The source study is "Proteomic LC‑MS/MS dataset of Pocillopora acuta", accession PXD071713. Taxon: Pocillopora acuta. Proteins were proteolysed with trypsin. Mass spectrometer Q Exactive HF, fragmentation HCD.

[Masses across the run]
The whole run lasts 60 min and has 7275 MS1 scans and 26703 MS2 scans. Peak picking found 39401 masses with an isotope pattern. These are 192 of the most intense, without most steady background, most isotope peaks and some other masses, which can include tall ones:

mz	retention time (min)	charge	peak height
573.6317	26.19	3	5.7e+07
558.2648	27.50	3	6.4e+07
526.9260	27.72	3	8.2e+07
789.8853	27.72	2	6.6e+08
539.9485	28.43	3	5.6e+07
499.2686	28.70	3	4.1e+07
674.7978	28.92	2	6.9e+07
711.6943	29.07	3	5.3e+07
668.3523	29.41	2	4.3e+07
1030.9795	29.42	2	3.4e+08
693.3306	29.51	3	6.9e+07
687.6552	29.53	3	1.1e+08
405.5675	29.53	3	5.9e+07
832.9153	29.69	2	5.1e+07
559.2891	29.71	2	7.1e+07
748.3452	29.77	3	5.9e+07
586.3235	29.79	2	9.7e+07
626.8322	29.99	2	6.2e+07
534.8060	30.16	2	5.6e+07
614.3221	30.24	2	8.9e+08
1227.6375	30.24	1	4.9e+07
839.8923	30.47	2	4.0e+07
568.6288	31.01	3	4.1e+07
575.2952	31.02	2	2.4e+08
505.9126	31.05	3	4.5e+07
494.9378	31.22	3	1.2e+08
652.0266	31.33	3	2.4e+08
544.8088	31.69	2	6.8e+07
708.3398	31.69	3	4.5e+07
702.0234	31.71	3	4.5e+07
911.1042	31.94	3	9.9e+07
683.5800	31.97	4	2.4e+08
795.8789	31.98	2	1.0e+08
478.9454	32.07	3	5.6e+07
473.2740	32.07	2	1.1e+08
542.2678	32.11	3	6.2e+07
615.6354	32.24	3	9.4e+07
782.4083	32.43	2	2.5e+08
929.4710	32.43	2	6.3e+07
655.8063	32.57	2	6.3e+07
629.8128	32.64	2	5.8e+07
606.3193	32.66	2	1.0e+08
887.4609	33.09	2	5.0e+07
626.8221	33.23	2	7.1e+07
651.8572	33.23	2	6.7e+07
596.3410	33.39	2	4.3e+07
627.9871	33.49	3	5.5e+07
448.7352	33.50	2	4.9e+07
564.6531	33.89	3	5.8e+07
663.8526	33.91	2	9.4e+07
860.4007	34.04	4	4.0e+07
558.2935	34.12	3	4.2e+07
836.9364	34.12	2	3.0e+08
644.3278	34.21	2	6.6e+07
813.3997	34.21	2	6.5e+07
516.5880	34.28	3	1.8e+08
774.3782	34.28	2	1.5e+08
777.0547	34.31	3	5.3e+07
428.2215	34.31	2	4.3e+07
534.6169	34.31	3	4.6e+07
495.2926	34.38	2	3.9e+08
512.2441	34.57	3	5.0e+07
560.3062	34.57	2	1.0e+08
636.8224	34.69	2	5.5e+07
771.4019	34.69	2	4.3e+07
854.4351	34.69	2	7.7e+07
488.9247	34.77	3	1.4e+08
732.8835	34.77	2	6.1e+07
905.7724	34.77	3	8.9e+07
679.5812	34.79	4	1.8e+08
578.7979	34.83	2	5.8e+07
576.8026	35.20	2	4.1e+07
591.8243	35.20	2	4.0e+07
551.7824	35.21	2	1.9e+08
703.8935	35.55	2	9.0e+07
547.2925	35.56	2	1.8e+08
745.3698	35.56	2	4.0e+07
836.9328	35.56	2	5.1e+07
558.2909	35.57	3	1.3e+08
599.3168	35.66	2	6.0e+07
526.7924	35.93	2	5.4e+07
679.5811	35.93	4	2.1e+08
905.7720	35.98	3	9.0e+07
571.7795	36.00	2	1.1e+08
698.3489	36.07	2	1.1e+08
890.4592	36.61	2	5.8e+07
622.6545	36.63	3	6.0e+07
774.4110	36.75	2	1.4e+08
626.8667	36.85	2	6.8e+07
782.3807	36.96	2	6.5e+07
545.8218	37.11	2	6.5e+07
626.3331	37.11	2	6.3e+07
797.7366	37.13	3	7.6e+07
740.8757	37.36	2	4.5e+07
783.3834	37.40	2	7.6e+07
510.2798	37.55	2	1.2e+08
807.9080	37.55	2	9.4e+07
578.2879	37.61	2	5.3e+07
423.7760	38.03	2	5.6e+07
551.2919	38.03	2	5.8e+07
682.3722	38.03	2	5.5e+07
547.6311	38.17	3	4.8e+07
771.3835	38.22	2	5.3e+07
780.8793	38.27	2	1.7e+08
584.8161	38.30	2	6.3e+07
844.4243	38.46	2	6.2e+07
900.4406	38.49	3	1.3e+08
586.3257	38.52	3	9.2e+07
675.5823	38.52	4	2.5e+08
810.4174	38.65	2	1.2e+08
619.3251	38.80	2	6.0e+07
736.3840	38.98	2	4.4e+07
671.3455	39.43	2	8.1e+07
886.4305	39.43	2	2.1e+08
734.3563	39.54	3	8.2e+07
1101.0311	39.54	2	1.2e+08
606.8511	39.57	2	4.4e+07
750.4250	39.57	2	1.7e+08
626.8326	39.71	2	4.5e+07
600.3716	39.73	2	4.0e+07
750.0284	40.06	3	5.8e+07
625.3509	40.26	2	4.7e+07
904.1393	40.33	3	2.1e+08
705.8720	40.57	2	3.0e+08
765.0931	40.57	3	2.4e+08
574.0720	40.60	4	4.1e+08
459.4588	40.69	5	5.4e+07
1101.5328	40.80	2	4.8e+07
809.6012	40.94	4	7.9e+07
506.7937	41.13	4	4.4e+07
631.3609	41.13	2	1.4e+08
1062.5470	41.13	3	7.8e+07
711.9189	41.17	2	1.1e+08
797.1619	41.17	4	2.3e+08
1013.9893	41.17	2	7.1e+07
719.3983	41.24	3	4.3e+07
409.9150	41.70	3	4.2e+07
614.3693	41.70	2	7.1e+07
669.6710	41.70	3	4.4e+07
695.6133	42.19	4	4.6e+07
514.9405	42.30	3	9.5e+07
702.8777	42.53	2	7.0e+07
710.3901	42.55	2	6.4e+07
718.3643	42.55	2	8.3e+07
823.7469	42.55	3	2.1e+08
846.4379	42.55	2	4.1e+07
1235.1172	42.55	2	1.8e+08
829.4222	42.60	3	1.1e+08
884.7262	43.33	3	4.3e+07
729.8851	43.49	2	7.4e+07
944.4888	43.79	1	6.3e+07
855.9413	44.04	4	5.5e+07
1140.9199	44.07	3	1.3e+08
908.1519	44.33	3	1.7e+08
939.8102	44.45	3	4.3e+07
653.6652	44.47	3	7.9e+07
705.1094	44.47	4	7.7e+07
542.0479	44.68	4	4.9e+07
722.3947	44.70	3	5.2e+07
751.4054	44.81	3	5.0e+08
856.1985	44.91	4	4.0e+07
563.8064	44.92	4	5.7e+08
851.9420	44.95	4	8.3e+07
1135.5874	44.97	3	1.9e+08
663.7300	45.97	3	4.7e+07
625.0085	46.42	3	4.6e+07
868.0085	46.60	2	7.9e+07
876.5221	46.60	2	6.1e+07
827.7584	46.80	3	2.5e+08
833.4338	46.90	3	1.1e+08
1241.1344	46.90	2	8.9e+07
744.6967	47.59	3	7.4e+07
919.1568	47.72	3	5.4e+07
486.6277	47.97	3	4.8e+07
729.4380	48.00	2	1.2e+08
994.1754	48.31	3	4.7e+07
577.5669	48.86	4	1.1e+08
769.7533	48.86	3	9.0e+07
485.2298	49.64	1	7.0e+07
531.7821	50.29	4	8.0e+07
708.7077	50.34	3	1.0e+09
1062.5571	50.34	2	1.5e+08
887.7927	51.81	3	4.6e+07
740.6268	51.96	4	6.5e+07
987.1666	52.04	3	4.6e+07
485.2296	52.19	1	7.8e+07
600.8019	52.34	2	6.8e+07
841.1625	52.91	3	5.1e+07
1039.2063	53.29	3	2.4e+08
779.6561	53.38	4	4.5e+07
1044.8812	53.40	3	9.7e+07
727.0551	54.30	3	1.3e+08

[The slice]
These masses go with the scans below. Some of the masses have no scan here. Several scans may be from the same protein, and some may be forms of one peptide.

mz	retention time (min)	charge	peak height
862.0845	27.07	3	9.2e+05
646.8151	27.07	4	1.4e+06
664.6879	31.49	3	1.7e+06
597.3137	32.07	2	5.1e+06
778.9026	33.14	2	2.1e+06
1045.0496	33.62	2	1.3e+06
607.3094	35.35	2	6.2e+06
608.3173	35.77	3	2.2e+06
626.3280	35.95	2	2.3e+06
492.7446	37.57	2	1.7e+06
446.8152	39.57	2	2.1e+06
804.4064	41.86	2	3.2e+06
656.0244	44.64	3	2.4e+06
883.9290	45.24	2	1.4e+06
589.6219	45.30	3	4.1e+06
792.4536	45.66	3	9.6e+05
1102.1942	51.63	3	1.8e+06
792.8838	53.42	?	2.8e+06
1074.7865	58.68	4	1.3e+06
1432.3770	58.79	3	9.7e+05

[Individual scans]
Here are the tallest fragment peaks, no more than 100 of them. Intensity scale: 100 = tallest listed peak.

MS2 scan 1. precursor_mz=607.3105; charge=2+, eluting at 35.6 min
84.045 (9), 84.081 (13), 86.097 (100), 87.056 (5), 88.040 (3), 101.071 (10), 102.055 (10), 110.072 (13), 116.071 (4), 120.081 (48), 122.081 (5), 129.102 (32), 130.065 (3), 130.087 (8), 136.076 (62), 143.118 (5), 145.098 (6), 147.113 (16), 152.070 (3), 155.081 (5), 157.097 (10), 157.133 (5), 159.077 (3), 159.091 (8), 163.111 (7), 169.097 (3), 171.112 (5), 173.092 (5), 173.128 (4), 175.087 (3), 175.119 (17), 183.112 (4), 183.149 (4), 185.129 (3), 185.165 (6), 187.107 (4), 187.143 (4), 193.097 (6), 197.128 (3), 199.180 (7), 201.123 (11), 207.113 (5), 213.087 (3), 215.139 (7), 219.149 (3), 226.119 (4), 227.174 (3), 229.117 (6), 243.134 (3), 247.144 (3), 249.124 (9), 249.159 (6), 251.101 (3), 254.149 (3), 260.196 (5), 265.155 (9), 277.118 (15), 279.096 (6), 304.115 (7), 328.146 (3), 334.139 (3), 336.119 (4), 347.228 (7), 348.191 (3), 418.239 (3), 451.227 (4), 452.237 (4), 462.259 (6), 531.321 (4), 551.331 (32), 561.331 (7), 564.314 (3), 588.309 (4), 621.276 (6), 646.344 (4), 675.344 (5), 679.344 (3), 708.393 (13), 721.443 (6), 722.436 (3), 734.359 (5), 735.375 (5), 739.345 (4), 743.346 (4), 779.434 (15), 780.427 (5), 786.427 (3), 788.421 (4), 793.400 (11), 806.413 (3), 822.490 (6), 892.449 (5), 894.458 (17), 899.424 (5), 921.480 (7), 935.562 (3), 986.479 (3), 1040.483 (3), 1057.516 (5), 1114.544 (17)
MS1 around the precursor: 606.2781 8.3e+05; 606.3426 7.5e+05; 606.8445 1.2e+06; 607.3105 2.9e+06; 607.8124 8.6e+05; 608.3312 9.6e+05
Match: VGYDAFVDSLK
Est. probability: 0.99
Fragment assignments: 84.081 is imm K-NH3 | 86.097 is imm L/I | 88.040 is imm D | 120.081 is imm F | 129.102 is a2 | 130.087 is y1-NH3 | 136.076 is imm Y | 147.113 is y1 | 157.097 is b2 | 173.128 is SL-CO internal | 183.112 is SL-H2O internal | 201.123 is SL internal | 219.149 is FV-CO internal | 247.144 is FV internal | 251.101 is YD-CO internal | 260.196 is y2 | 279.096 is YD internal | 334.139 is DAF internal | 336.119 is GYD internal | 347.228 is y3 | 462.259 is y4 | 561.331 is y5 | 708.393 is y6 | 734.359 is b7-H2O | 779.434 is y7 | 894.458 is y8 | 1040.483 is y9-NH3 | 1057.516 is y9 | 1114.544 is y10

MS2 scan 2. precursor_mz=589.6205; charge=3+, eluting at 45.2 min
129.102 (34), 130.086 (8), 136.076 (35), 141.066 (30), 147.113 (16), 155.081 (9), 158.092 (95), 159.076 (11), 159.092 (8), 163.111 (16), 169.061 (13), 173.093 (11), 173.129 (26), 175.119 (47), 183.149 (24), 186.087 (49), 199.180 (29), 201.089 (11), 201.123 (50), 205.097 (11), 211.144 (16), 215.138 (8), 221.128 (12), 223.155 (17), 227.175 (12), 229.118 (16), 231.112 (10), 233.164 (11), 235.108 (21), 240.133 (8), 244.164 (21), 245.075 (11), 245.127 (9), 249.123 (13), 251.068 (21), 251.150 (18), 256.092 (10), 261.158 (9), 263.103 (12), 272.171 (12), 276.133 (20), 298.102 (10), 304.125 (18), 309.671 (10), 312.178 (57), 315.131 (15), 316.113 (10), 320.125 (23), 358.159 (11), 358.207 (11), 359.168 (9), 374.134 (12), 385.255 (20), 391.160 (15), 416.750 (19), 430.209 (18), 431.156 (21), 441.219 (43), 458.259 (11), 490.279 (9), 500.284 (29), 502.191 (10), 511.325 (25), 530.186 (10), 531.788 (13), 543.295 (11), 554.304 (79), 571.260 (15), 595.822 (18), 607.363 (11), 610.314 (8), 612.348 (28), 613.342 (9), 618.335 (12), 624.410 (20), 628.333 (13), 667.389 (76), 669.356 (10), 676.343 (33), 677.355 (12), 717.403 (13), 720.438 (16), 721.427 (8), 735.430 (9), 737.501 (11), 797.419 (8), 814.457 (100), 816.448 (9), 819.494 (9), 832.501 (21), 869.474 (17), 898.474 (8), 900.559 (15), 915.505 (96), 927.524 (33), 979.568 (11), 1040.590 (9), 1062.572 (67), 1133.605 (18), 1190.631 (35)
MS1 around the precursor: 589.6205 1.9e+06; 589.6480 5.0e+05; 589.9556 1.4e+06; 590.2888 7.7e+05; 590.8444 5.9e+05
Match: NAEDFGAFTFLLEHR
Est. probability: 0.99
Fragment assignments: 158.092 is a2 | 169.061 is b2-NH3 | 173.093 is AE-CO internal | 175.119 is y1 | 186.087 is b2 | 199.180 is LL-CO internal | 201.089 is AE internal | 205.097 is FG internal | 221.128 is FT-CO internal | 227.175 is LL internal | 231.112 is FT-H2O internal | 233.164 is FL-CO internal | 235.108 is DF-CO internal | 245.075 is ED internal | 249.123 is FT internal | 261.158 is FL internal | 263.103 is DF internal | 276.133 is FGA internal | 298.102 is b3-NH3 | 312.178 is y2 | 315.131 is b3 | 316.113 is AED internal | 320.125 is DFG internal | 391.160 is DFGA internal | 441.219 is y3 | 458.259 is y7++ | 531.788 is y8++ | 554.304 is y4 | 595.822 is y10++ | 667.389 is y5 | 669.356 is y11++ | 814.457 is y6 | 898.474 is y7-NH3 | 915.505 is y7 | 1062.572 is y8 | 1133.605 is y9 | 1190.631 is y10

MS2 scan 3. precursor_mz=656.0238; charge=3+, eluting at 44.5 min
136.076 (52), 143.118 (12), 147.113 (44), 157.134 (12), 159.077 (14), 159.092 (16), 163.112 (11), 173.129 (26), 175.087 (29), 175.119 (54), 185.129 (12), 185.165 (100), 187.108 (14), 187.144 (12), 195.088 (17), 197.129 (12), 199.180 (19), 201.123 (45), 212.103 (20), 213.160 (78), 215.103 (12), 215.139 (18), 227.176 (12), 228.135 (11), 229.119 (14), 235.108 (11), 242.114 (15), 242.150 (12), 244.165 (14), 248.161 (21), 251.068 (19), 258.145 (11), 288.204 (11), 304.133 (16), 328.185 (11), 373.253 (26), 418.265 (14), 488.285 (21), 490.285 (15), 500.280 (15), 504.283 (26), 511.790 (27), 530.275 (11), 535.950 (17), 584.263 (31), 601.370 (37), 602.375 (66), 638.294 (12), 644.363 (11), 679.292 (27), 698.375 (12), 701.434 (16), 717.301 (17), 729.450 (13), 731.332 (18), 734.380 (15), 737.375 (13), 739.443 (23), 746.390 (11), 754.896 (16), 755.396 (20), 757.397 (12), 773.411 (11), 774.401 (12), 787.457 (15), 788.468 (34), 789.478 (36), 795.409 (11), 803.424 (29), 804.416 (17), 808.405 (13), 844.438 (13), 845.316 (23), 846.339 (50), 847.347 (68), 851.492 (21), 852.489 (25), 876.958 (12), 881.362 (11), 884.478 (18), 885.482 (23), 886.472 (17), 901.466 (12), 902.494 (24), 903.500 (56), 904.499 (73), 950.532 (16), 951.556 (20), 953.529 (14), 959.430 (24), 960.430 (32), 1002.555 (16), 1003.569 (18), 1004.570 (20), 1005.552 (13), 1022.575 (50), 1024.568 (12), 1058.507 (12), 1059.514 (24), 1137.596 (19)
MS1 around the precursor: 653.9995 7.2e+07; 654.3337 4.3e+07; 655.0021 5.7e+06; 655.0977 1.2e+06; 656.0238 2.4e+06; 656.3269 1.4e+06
Match: IVFPNGSIDPWHALGITK at M+1
Est. probability: 0.99
Fragment assignments: 147.113 is y1 | 159.092 is imm W | 185.165 is a2 | 201.123 is y4-NH3++ | 213.160 is b2 | 242.150 is ALG internal | 248.161 is y2 | 258.145 is GSI internal | 418.265 is y4 | 511.790 is y9++ | 535.950 is y15+++ | 584.263 is PNGSID internal | 739.443 is y7 | 746.390 is y14-NH3++ | 754.896 is y14++ | 755.396 is y14++ isotope | 774.401 is b14++ | 803.424 is y15++ | 876.958 is y16++ | 901.466 is b17-NH3++ | 1004.570 is y9-H2O | 1005.552 is y9-NH3 | 1022.575 is y9 | 1137.596 is y10

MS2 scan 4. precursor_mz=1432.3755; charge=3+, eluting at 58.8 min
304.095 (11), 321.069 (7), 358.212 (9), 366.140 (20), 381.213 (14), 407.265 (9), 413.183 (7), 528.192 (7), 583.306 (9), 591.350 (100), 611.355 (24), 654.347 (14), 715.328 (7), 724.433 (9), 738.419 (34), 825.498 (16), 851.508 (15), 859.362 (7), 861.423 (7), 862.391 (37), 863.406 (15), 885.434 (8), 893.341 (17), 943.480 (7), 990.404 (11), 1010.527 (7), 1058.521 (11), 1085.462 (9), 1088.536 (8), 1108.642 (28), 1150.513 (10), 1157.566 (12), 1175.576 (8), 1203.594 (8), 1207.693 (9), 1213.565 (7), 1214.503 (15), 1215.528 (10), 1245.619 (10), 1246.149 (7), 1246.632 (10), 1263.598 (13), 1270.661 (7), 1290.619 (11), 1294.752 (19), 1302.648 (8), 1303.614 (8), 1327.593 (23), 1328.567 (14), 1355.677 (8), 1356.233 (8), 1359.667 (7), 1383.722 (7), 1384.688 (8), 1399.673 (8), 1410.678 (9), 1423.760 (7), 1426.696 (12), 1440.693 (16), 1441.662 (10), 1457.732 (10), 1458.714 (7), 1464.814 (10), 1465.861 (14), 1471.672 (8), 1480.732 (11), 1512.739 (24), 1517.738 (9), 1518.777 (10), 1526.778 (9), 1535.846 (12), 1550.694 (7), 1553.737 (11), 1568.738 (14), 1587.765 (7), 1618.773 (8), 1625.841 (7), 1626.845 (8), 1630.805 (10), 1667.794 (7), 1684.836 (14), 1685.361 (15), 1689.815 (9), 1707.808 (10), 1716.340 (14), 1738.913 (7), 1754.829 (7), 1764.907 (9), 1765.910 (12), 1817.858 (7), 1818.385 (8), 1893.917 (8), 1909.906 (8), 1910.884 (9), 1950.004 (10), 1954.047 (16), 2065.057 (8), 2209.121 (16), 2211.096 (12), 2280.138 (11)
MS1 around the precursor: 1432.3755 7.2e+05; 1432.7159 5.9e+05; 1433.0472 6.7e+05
Match: FPSLNTSDPVVISGLADNVEEAKDQLLLLEEEYM(+15.99)QDVR at M+2
Est. probability: 0.55
Runners-up: FPSLNTSDPVVISGLADN(+0.98)VEEAKDQLLLLEEEYM(+15.99)QDVR at M+1 - 0.25; something else - 0.20
Fragment assignments (top candidate): 862.391 is b8 | 1058.521 is b10 | 1085.462 is y8 | 1157.566 is b11 | 1175.576 is y19-NH3++ | 1214.503 is y9 | 1270.661 is b12 | 1290.619 is y21++ | 1327.593 is y10 | 1440.693 is y11 | 1553.737 is y12 | 1716.340 is y30++ | 1764.907 is y31-H2O++ | 1909.906 is y15

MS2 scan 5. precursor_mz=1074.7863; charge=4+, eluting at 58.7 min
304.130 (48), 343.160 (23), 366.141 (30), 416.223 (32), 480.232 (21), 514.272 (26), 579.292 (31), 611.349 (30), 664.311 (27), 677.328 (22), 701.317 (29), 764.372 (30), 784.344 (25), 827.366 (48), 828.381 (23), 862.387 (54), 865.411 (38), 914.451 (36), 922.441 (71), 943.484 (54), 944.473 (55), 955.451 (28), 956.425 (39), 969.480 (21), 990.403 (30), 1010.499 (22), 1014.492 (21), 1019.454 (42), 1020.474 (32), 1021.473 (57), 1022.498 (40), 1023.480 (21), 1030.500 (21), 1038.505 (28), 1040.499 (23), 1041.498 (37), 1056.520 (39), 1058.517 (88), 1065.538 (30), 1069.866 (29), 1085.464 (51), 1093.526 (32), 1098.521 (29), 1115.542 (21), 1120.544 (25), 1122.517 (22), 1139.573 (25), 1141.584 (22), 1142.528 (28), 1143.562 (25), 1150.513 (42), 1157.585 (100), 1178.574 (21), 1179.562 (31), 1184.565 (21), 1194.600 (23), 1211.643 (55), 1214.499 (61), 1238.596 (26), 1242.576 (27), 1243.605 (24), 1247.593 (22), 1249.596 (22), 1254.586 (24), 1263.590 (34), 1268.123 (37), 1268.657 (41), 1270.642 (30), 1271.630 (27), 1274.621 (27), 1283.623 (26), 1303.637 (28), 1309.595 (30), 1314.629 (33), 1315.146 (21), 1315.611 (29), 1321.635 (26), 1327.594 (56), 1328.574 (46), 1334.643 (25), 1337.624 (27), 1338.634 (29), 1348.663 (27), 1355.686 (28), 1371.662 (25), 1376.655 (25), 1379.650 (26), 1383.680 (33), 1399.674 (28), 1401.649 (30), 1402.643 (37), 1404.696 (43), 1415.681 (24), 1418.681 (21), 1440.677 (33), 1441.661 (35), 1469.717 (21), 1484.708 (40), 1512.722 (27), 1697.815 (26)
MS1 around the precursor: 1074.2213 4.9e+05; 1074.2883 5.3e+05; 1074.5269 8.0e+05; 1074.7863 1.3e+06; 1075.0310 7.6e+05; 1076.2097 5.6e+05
Match: FPSLNTSDPVVISGLADNVEEAKDQLLLLEEEYM(+15.99)QDVR at M+3
Est. probability: 0.45
Runners-up: FPSLNTSDPVVISGLADNVEEAKDQ(+0.98)LLLLEEEYM(+15.99)QDVR at M+2 - 0.30; FPSLNTSDPVVISGLADN(+0.98)VEEAKDQLLLLEEEYM(+15.99)QDVR at M+2 - 0.15
Fragment assignments (top candidate): 343.160 is NVE internal | 664.311 is y5 | 827.366 is y6 | 862.387 is b8 | 955.451 is y15++ | 956.425 is y7 | 1010.499 is y16-H2O++ | 1040.499 is b10-H2O | 1041.498 is b10-NH3 | 1058.517 is b10 | 1085.464 is y8 | 1139.573 is b11-H2O | 1157.585 is b11 | 1214.499 is y9 | 1263.590 is y10-CH4SO | 1270.642 is b12 | 1283.623 is y34+++ | 1309.595 is y10-H2O | 1327.594 is y10 | 1383.680 is y23++ | 1440.677 is y11

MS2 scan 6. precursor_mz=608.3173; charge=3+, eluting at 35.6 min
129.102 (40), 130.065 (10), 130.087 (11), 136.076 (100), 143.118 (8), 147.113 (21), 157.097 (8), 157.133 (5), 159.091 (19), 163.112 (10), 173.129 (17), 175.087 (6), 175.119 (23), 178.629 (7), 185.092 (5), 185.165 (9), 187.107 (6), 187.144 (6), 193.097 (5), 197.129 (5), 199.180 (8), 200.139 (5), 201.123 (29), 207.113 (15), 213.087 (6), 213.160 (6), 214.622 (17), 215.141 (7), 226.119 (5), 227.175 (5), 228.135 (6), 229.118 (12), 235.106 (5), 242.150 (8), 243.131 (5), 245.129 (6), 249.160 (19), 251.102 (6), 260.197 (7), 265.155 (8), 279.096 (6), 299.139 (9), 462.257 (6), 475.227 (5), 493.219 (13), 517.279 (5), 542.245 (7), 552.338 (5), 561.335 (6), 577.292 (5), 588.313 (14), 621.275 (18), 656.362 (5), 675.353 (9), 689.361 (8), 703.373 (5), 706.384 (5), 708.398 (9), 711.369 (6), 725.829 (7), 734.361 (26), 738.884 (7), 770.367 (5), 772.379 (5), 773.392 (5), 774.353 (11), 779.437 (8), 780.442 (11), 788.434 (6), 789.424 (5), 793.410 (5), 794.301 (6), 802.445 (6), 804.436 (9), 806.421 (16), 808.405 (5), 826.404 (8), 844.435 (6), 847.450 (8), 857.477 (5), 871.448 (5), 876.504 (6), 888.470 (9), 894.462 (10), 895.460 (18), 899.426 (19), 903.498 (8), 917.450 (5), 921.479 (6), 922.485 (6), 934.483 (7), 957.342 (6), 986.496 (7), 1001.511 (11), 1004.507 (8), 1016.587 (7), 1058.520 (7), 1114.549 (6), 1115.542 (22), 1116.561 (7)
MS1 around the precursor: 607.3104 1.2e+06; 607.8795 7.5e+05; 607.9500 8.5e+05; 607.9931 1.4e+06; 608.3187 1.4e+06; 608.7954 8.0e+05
Against scan 1, the neutral mass is about 609.32 Da heavier. The peaks in common include scan 1's y1, y2, y4, y5, y6, y7, y8 and y10.
Match: SRTHKVGYDAFVDSLK
Est. probability: 0.99
Fragment assignments: 129.102 is y1-H2O | 130.087 is y1-NH3 | 136.076 is imm Y | 147.113 is y1 | 260.197 is y2 | 462.257 is y4 | 561.335 is y5 | 708.398 is y6 | 738.884 is b13++ | 773.392 is b14-H2O++ | 779.437 is y7 | 894.462 is y8 | 1114.549 is y10

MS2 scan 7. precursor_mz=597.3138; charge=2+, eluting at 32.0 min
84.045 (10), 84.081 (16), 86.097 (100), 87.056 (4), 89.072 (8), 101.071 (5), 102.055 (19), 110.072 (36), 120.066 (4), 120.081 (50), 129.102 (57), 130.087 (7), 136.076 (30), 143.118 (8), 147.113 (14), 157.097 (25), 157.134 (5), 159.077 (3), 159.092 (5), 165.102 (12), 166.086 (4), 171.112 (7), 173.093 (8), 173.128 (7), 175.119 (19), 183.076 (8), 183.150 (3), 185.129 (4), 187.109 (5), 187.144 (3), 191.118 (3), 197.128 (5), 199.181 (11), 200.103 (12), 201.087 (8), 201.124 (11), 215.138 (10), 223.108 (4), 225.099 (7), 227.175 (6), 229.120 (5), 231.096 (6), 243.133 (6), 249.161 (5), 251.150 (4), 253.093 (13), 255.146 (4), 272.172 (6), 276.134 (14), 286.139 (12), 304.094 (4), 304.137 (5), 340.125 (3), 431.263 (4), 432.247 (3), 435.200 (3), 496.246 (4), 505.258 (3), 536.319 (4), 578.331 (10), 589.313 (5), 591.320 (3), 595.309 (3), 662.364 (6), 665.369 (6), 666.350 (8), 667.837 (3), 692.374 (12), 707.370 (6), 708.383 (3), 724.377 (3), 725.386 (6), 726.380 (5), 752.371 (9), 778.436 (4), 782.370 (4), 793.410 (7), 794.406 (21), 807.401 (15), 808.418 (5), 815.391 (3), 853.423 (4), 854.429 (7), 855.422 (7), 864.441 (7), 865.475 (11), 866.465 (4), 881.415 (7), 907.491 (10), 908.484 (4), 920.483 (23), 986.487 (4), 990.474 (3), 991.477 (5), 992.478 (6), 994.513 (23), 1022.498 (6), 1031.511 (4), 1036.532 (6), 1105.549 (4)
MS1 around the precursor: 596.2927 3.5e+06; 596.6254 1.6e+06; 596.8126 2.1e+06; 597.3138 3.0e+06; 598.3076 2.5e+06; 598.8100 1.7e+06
Match: GVELSEFGNIK at M+1
Est. probability: 0.90
Runners-up: AQESLETFIR - 0.05
Fragment assignments (top candidate): 84.045 is imm E-H2O | 84.081 is imm K-NH3 | 86.097 is imm L/I | 87.056 is imm N | 102.055 is imm E | 120.081 is imm F | 129.102 is a2 | 130.087 is y1-NH3 | 147.113 is y1 | 157.097 is b2 | 286.139 is b3 | 431.263 is y4 | 578.331 is y5 | 707.370 is y6 | 794.406 is y7 | 907.491 is y8 | 1036.532 is y9

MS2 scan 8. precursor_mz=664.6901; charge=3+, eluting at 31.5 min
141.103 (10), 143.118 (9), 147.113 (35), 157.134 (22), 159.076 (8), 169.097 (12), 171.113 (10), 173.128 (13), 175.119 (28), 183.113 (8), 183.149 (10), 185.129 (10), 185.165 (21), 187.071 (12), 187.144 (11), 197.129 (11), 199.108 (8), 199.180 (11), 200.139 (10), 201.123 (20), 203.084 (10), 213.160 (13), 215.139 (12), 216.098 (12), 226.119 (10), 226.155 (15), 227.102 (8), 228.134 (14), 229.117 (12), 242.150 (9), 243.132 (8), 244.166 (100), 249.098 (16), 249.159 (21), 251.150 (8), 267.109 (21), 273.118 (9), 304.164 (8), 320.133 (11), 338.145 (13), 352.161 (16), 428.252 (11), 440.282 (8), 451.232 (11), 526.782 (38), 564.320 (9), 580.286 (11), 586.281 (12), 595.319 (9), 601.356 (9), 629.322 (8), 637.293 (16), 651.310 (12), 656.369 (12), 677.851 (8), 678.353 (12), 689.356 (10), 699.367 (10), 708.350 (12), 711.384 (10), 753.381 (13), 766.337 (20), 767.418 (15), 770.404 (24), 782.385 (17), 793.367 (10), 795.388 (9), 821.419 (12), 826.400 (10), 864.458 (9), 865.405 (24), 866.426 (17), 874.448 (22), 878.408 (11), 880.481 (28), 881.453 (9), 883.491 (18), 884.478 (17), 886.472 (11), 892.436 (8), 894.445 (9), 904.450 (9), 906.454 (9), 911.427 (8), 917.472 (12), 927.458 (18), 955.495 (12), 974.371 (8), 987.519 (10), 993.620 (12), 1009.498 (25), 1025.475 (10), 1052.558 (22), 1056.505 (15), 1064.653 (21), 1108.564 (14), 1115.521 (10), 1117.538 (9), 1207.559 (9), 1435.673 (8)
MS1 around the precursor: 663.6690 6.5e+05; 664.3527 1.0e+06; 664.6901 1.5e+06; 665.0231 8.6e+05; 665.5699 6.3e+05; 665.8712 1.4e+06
Match: AIKDLDNIVEGEVHVDPK at M+1
Est. probability: 0.99
Fragment assignments: 147.113 is y1 | 157.134 is a2 | 185.129 is b2 | 226.155 is y2-H2O | 244.166 is y2 | 352.161 is HVD internal | 428.252 is b4 | 451.232 is VHVD internal | 595.319 is y5 | 656.369 is b6 | 753.381 is b7-NH3 | 770.404 is b7 | 874.448 is b16++ | 883.491 is b8 | 1009.498 is y9 | 1108.564 is y10

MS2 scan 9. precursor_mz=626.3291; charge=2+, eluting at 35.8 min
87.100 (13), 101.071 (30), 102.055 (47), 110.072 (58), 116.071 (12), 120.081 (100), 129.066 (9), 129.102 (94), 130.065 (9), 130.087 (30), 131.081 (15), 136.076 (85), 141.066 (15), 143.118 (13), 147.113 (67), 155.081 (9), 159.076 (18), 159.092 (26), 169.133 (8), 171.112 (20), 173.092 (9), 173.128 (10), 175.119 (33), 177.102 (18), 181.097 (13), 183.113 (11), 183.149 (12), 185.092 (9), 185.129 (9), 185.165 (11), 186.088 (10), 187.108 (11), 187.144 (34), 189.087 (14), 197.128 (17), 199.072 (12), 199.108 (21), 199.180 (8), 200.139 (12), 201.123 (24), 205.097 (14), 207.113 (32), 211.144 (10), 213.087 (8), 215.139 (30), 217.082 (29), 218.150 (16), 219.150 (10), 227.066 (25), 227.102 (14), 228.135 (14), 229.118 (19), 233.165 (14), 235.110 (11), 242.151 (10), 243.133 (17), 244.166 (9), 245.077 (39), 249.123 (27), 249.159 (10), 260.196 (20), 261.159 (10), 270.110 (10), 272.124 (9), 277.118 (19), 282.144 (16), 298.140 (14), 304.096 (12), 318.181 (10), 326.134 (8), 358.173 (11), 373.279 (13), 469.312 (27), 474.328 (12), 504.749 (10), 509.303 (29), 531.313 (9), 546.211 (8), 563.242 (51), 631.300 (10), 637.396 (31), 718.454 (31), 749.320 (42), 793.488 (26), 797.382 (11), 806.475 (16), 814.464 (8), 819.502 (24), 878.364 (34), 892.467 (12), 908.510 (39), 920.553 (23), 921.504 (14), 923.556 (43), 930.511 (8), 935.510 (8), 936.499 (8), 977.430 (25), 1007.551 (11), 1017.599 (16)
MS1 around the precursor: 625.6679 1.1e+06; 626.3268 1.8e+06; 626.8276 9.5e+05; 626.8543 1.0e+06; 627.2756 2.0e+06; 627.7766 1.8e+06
Match: EDVDGVYTLLK
Est. probability: 0.99
Fragment assignments: 102.055 is a1 | 129.102 is y1-H2O | 130.087 is y1-NH3 | 136.076 is imm Y | 147.113 is y1 | 217.082 is a2 | 227.066 is b2-H2O | 245.077 is b2 | 260.196 is y2 | 272.124 is VDG internal | 326.134 is b3-H2O | 373.279 is y3 | 474.328 is y4 | 637.396 is y5 | 718.454 is y6-H2O | 793.488 is y7 | 908.510 is y8
Probably co-isolated: EFVEWPC(+57.02)MR (2+, m/z 627.28): 175.119 is y1 | 277.118 is b2 | 563.242 is y4 | 749.320 is y5 | 878.364 is y6 | 977.430 is y7

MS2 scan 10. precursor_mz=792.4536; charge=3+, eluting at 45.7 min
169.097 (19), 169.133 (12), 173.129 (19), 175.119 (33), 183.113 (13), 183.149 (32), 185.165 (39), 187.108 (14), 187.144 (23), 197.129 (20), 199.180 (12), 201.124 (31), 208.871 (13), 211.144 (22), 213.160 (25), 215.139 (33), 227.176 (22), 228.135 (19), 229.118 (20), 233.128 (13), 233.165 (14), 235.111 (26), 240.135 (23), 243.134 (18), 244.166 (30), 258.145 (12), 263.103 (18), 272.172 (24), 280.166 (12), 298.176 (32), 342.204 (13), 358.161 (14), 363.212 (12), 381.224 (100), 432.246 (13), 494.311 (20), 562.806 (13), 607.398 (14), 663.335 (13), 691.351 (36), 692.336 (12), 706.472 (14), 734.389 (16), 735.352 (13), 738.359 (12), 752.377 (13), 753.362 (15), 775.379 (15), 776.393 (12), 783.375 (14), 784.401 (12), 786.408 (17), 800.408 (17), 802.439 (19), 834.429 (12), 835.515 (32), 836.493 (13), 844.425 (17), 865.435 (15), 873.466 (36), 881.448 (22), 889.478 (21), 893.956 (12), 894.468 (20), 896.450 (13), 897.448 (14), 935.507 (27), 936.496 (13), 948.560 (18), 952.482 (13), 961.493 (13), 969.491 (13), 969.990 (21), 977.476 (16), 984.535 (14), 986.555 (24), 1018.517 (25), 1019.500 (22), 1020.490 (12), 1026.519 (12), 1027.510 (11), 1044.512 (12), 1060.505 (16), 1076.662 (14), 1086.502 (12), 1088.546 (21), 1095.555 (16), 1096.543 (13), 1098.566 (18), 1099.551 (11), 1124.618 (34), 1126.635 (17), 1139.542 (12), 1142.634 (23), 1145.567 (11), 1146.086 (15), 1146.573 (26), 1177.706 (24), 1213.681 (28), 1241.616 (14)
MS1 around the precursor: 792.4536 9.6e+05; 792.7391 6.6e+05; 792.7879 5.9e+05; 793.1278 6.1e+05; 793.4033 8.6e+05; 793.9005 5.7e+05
Match: ITTIQNELANVTQIEVIIPHK at M+1
Est. probability: 0.95
Fragment assignments: 187.144 is a2 | 197.129 is b2-H2O | 215.139 is b2 | 298.176 is b3-H2O | 342.204 is IEV internal | 381.224 is y3 | 494.311 is y4 | 607.398 is y5 | 706.472 is y6 | 783.375 is b7-NH3 | 800.408 is b7 | 835.515 is y7 | 984.535 is b9 | 1076.662 is y9 | 1098.566 is b10 | 1177.706 is y10

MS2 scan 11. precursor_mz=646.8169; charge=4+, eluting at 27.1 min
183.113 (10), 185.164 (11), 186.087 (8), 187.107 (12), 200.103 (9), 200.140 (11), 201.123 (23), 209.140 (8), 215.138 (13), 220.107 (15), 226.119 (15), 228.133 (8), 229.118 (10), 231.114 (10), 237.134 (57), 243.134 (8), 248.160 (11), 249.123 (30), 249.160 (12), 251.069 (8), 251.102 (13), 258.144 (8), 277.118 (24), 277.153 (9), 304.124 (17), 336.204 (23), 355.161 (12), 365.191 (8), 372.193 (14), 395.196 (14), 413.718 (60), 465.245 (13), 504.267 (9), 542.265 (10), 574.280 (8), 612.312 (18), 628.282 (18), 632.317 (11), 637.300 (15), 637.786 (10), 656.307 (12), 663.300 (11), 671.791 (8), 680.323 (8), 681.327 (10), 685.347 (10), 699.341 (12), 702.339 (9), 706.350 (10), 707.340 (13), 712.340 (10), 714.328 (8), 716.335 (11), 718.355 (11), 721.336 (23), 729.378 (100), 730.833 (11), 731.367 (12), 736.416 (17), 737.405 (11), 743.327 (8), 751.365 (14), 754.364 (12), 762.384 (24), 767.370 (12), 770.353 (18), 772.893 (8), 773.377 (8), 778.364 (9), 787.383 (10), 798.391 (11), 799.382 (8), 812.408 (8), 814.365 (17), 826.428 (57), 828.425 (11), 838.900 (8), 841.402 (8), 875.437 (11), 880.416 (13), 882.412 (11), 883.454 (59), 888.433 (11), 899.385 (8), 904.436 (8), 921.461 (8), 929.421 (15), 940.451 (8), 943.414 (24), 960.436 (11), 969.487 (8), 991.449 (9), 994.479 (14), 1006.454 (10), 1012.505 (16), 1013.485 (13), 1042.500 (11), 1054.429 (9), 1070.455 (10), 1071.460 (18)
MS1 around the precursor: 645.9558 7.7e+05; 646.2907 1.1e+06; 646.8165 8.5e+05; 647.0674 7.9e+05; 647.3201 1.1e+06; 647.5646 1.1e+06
Match: VHVEFSDEKDSVSLEGPPQEVEK
Est. probability: 0.99
Fragment assignments: 183.113 is SL-H2O internal | 187.107 is SV internal | 201.123 is SL internal | 209.140 is a2 | 215.138 is LE-CO internal | 226.119 is PQ internal | 229.118 is VE internal | 237.134 is b2 | 243.134 is LE internal | 249.123 is EF-CO internal | 258.144 is y2-H2O | 277.118 is EF internal | 336.204 is b3 | 355.161 is PQE internal | 365.191 is y6++ | 413.718 is y7++ | 465.245 is b4 | 504.267 is y4 | 612.312 is b5 | 628.282 is b11-H2O++ | 632.317 is y5 | 680.323 is PPQEVE internal | 681.327 is b6-H2O | 699.341 is b6 | 707.340 is y19+++ | 712.340 is y6-NH3 | 721.336 is b13-H2O++ | 729.378 is y6 | 778.364 is b14-NH3++ | 812.408 is y15-H2O++ | 814.365 is b7 | 826.428 is y7 | 883.454 is y8 | 943.414 is b8 | 994.479 is y9-H2O | 1012.505 is y9

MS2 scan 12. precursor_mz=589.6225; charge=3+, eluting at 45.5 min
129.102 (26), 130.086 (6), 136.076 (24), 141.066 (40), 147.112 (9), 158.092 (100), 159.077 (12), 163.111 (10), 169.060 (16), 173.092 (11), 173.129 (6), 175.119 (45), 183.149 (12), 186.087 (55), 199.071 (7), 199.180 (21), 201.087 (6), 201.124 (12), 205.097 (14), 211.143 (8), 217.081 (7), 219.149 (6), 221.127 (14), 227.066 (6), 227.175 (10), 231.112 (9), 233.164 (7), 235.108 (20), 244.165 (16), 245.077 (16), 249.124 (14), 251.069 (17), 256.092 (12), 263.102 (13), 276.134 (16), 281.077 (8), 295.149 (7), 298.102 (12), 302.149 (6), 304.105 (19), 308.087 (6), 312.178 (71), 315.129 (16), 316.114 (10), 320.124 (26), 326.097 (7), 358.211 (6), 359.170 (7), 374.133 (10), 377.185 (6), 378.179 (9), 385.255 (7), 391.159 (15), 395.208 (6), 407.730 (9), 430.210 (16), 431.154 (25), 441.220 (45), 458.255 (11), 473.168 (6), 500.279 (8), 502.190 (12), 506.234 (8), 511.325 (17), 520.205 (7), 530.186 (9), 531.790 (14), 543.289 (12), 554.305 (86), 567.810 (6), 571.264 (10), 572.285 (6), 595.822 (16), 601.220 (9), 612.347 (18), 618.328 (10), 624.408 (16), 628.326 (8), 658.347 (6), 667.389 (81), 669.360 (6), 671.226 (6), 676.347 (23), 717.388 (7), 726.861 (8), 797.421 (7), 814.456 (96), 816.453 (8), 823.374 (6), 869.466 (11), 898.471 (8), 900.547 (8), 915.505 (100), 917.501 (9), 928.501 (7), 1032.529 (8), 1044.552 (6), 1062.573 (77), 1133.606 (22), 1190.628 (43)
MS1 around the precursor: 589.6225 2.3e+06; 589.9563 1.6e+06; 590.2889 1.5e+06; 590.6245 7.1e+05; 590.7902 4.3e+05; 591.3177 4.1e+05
The same precursor as scan 2 and at about the same time. Recurring here: scan 2's y6, y7, y7++, y8, y8++, y9, y10 and y10++.
Match: NAEDFGAFTFLLEHR
Est. probability: 0.99
Fragment assignments: 158.092 is a2 | 169.060 is b2-NH3 | 173.092 is AE-CO internal | 175.119 is y1 | 186.087 is b2 | 199.180 is LL-CO internal | 201.087 is AE internal | 205.097 is FG internal | 217.081 is ED-CO internal | 221.127 is FT-CO internal | 227.066 is ED-H2O internal | 227.175 is LL internal | 231.112 is FT-H2O internal | 235.108 is DF-CO internal | 245.077 is ED internal | 249.124 is FT internal | 263.102 is DF internal | 276.134 is FGA internal | 295.149 is y2-NH3 | 298.102 is b3-NH3 | 312.178 is y2 | 315.129 is b3 | 316.114 is AED internal | 320.124 is DFG internal | 377.185 is GAFT internal | 391.159 is DFGA internal | 407.730 is y6++ | 441.220 is y3 | 458.255 is y7++ | 531.790 is y8++ | 554.305 is y4 | 595.822 is y10++ | 667.389 is y5 | 726.861 is y12++ | 814.456 is y6 | 898.471 is y7-NH3 | 915.505 is y7 | 1062.573 is y8 | 1133.606 is y9 | 1190.628 is y10

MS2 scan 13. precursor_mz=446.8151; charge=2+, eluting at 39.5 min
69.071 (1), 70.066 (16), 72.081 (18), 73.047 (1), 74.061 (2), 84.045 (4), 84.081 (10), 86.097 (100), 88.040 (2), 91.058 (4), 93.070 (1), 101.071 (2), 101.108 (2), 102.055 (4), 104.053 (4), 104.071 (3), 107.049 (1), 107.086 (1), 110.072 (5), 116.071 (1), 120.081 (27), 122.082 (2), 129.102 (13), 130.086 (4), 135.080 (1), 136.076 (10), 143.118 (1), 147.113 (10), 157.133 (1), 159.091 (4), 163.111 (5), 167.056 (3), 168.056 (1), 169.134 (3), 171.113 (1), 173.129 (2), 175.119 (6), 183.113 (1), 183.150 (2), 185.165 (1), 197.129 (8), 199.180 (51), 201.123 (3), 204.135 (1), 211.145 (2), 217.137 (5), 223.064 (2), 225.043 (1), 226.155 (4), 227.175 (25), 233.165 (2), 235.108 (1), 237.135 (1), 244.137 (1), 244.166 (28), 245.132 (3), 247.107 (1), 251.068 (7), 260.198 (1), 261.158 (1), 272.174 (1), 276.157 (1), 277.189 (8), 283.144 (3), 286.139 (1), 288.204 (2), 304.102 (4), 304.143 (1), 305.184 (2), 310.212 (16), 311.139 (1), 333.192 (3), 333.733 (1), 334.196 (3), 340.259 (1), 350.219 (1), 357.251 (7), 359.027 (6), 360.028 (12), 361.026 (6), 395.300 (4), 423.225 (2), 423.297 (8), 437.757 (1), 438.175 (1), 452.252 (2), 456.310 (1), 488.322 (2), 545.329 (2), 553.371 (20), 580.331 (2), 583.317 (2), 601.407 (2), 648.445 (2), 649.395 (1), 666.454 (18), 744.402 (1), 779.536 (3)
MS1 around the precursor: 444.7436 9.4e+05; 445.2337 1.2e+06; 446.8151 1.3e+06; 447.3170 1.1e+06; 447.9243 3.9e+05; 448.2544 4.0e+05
Match: LILPVLPK
Est. probability: 0.99
Fragment assignments: 70.066 is imm P | 72.081 is imm V | 84.081 is imm K-NH3 | 86.097 is imm L/I | 101.108 is imm K | 129.102 is y1-H2O | 130.086 is y1-NH3 | 147.113 is y1 | 169.134 is PV-CO internal | 183.150 is LP-CO internal | 197.129 is PV internal | 199.180 is a2 | 211.145 is LP internal | 226.155 is y2-H2O | 227.175 is b2 | 244.166 is y2 | 277.189 is y5++ | 310.212 is LPV internal | 333.733 is y6++ | 340.259 is b3 | 357.251 is y3 | 423.297 is ILPV internal | 553.371 is y5 | 666.454 is y6 | 779.536 is y7

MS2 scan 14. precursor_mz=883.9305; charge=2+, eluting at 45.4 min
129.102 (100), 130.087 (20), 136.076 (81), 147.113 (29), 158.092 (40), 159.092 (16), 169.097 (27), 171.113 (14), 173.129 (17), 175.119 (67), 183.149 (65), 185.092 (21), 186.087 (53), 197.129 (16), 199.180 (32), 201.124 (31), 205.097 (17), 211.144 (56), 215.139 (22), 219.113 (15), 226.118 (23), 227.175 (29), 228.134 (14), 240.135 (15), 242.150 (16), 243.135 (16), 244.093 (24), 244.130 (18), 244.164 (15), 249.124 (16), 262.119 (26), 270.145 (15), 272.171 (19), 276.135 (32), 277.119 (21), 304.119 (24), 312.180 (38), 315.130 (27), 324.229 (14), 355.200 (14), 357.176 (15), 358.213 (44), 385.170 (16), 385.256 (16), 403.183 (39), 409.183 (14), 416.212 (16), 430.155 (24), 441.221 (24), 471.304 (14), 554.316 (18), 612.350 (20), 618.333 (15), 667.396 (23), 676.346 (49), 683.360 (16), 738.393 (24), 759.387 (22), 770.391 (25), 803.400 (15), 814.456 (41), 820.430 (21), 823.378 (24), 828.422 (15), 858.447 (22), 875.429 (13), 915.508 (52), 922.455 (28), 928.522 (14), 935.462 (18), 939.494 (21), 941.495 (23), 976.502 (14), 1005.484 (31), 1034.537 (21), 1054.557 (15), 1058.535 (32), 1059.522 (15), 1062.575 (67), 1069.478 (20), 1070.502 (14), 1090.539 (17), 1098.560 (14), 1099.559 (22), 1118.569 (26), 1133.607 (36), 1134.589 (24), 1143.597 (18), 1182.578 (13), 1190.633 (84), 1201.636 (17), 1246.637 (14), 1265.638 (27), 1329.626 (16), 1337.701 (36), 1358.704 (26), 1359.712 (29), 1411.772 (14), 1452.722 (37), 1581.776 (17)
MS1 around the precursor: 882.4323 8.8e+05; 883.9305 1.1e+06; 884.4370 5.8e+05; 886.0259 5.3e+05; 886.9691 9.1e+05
Same neutral mass as scan 12, in a different charge state and at about the same time. The peaks in common include that scan's y2, y3, y5, y6, y7, y8, y9 and y10.
Match: NAEDFGAFTFLLEHR
Est. probability: 0.99
Fragment assignments: 158.092 is a2 | 175.119 is y1 | 186.087 is b2 | 276.135 is FGA internal | 312.180 is y2 | 315.130 is b3 | 430.155 is b4 | 441.221 is y3 | 667.396 is y5 | 814.456 is y6 | 875.429 is p-NH3++ | 915.508 is y7 | 1062.575 is y8 | 1133.607 is y9 | 1190.633 is y10 | 1337.701 is y11 | 1452.722 is y12 | 1581.776 is y13

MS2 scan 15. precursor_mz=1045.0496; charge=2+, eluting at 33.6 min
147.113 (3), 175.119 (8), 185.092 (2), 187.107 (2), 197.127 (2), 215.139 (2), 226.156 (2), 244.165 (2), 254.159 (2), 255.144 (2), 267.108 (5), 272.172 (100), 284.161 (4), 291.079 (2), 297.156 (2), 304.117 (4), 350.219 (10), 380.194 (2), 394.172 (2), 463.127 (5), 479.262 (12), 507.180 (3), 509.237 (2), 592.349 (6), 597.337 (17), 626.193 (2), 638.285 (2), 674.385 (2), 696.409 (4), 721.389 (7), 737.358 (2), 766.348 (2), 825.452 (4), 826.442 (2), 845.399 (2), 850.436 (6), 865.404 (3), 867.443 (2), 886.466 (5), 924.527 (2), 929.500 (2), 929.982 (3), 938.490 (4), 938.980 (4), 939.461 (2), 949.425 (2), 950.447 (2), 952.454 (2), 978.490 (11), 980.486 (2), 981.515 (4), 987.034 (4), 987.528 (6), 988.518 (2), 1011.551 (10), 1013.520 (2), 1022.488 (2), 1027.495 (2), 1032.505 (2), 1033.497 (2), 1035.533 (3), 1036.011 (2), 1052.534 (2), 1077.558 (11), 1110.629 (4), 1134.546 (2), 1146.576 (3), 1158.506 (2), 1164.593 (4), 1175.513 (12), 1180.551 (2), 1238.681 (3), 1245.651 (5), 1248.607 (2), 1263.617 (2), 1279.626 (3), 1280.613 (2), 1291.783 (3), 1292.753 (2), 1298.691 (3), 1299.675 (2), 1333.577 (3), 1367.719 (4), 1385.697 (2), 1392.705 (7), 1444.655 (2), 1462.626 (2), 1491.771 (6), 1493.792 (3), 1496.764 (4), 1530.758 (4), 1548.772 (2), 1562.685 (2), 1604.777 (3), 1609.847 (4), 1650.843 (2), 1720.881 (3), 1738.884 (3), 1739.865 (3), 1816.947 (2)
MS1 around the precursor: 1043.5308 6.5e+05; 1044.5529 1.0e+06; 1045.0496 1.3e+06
Match: IVHELEEQVSVEVPIDPR at M+1
Est. probability: 0.99
Fragment assignments: 175.119 is y1 | 187.107 is VS internal | 197.127 is VP internal | 255.144 is y2-NH3 | 267.108 is HE internal | 272.172 is y2 | 350.219 is b3 | 380.194 is HEL internal | 479.262 is b4 | 509.237 is HELE internal | 592.349 is b5 | 597.337 is y5 | 696.409 is y6 | 721.389 is b6 | 825.452 is y7 | 850.436 is b7 | 924.527 is y8 | 938.490 is y16++ | 978.490 is b8 | 1011.551 is y9 | 1077.558 is b9 | 1110.629 is y10 | 1146.576 is b10-H2O | 1164.593 is b10 | 1238.681 is y11 | 1245.651 is b11-H2O | 1367.719 is y12 | 1392.705 is b12 | 1491.771 is b13 | 1496.764 is y13 | 1609.847 is y14 | 1720.881 is y15-H2O | 1738.884 is y15 | 1816.947 is b16

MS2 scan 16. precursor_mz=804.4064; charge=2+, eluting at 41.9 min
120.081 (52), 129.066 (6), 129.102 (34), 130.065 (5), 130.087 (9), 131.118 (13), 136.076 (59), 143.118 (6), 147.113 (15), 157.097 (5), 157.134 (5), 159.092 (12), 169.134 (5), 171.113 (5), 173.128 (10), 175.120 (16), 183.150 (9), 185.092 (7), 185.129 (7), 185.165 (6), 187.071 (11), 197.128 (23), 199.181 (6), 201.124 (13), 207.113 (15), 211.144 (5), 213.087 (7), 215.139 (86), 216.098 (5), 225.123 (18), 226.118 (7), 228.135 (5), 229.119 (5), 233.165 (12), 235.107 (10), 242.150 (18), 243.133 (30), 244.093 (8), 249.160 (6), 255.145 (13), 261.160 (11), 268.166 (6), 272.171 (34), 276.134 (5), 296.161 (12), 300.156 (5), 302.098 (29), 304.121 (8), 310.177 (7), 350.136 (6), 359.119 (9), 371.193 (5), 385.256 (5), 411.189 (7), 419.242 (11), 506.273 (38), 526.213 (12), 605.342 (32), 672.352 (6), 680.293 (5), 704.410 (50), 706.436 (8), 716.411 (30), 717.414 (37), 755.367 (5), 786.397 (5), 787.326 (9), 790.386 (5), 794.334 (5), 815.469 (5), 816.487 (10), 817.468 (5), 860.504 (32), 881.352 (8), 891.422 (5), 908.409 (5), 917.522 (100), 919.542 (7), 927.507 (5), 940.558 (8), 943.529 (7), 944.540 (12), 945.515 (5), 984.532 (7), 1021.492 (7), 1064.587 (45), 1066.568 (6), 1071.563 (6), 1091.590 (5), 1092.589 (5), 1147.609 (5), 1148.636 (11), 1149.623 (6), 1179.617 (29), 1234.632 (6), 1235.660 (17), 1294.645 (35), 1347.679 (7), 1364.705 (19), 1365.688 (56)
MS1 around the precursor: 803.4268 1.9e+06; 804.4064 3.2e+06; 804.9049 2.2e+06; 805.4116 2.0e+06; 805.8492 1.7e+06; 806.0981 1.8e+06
Match: EIADDFGGVVVSFPR
Est. probability: 0.99
Fragment assignments: 120.081 is imm F | 129.102 is GV-CO internal | 157.097 is GV internal | 157.134 is IA-CO internal | 175.120 is y1 | 185.129 is IA internal | 187.071 is AD internal | 207.113 is SF-CO internal | 215.139 is a2 | 225.123 is b2-H2O | 235.107 is SF internal | 243.133 is b2 | 255.145 is y2-NH3 | 272.171 is y2 | 296.161 is b3-H2O | 300.156 is IAD internal | 302.098 is ADD internal | 411.189 is b4-H2O | 419.242 is y3 | 506.273 is y4 | 526.213 is b5-H2O | 605.342 is y5 | 704.410 is y6 | 787.326 is b8-H2O | 860.504 is y8 | 917.522 is y9 | 1064.587 is y10 | 1179.617 is y11 | 1294.645 is y12 | 1347.679 is y13-H2O | 1365.688 is y13

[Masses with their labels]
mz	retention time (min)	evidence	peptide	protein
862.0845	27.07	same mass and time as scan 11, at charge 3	VHVEFSDEKDSVSLEGPPQEVEK	K Homology domain-containing protein (A0AAU9VSH4)
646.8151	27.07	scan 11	VHVEFSDEKDSVSLEGPPQEVEK	K Homology domain-containing protein (A0AAU9VSH4)
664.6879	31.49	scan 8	AIKDLDNIVEGEVHVDPK at M+1	K Homology domain-containing protein (A0AAU9VSH4)
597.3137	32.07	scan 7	GVELSEFGNIK at M+1	-
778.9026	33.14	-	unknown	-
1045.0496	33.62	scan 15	IVHELEEQVSVEVPIDPR at M+1	K Homology domain-containing protein (A0AAU9VSH4)
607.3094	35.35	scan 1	VGYDAFVDSLK	EF-hand domain-containing protein (A0A3M6TU64)
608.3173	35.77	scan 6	SRTHKVGYDAFVDSLK	EF-hand domain-containing protein (A0A3M6TU64)
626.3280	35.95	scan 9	EDVDGVYTLLK	K Homology domain-containing protein (A0AAU9VSH4)
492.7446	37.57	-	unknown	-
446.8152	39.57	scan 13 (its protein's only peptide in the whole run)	LILPVLPK	Phorbol-ester/DAG-type domain-containing protein (A0A3M6TPJ1) (rests on one peptide)
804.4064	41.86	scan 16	EIADDFGGVVVSFPR	K Homology domain-containing protein (A0AAU9VSH4)
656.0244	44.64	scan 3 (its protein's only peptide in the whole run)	IVFPNGSIDPWHALGITK at M+1	Serine protease K12H4.7 (A0AAU9XT51) (rests on one peptide)
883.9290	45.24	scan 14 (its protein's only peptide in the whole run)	NAEDFGAFTFLLEHR	Serine protease K12H4.7 (A0AAU9XT51) (rests on one peptide)
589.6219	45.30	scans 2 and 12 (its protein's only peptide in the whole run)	NAEDFGAFTFLLEHR	Serine protease K12H4.7 (A0AAU9XT51) (rests on one peptide)
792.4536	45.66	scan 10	ITTIQNELANVTQIEVIIPHK at M+1	K Homology domain-containing protein (A0AAU9VSH4)
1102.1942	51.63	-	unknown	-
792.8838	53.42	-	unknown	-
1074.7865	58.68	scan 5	FPSLNTSDPVVISGLADNVEEAKDQLLLLEEEYM(+15.99)QDVR at M+3 (uncertain)	K Homology domain-containing protein (A0AAU9VSH4)
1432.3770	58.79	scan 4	FPSLNTSDPVVISGLADNVEEAKDQLLLLEEEYM(+15.99)QDVR at M+2 (uncertain)	K Homology domain-containing protein (A0AAU9VSH4)

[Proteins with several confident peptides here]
- Scans 1 and 6: 2 peptides of EF-hand domain-containing protein (pdam_00009175, A0A3M6TU64, Pocillopora damicornis). These scans cover residues 78-93 of its 150 residues.
- Scans 2, 3, 12 and 14: 2 peptides of Serine protease K12H4.7 (PMEA_00030197, A0AAU9XT51, Pocillopora meandrina). These scans cover residues 113-127 and 436-453 of its 503 residues.
- Scans 4, 5, 8, 9, 10, 11, 15 and 16: 7 peptides of K Homology domain-containing protein (PMEA_00017153, A0AAU9VSH4, Pocillopora meandrina). These scans cover residues 408-430, 572-582, 654-674, 804-821, 836-850, 1129-1146 and 1172-1209 of its 1297 residues.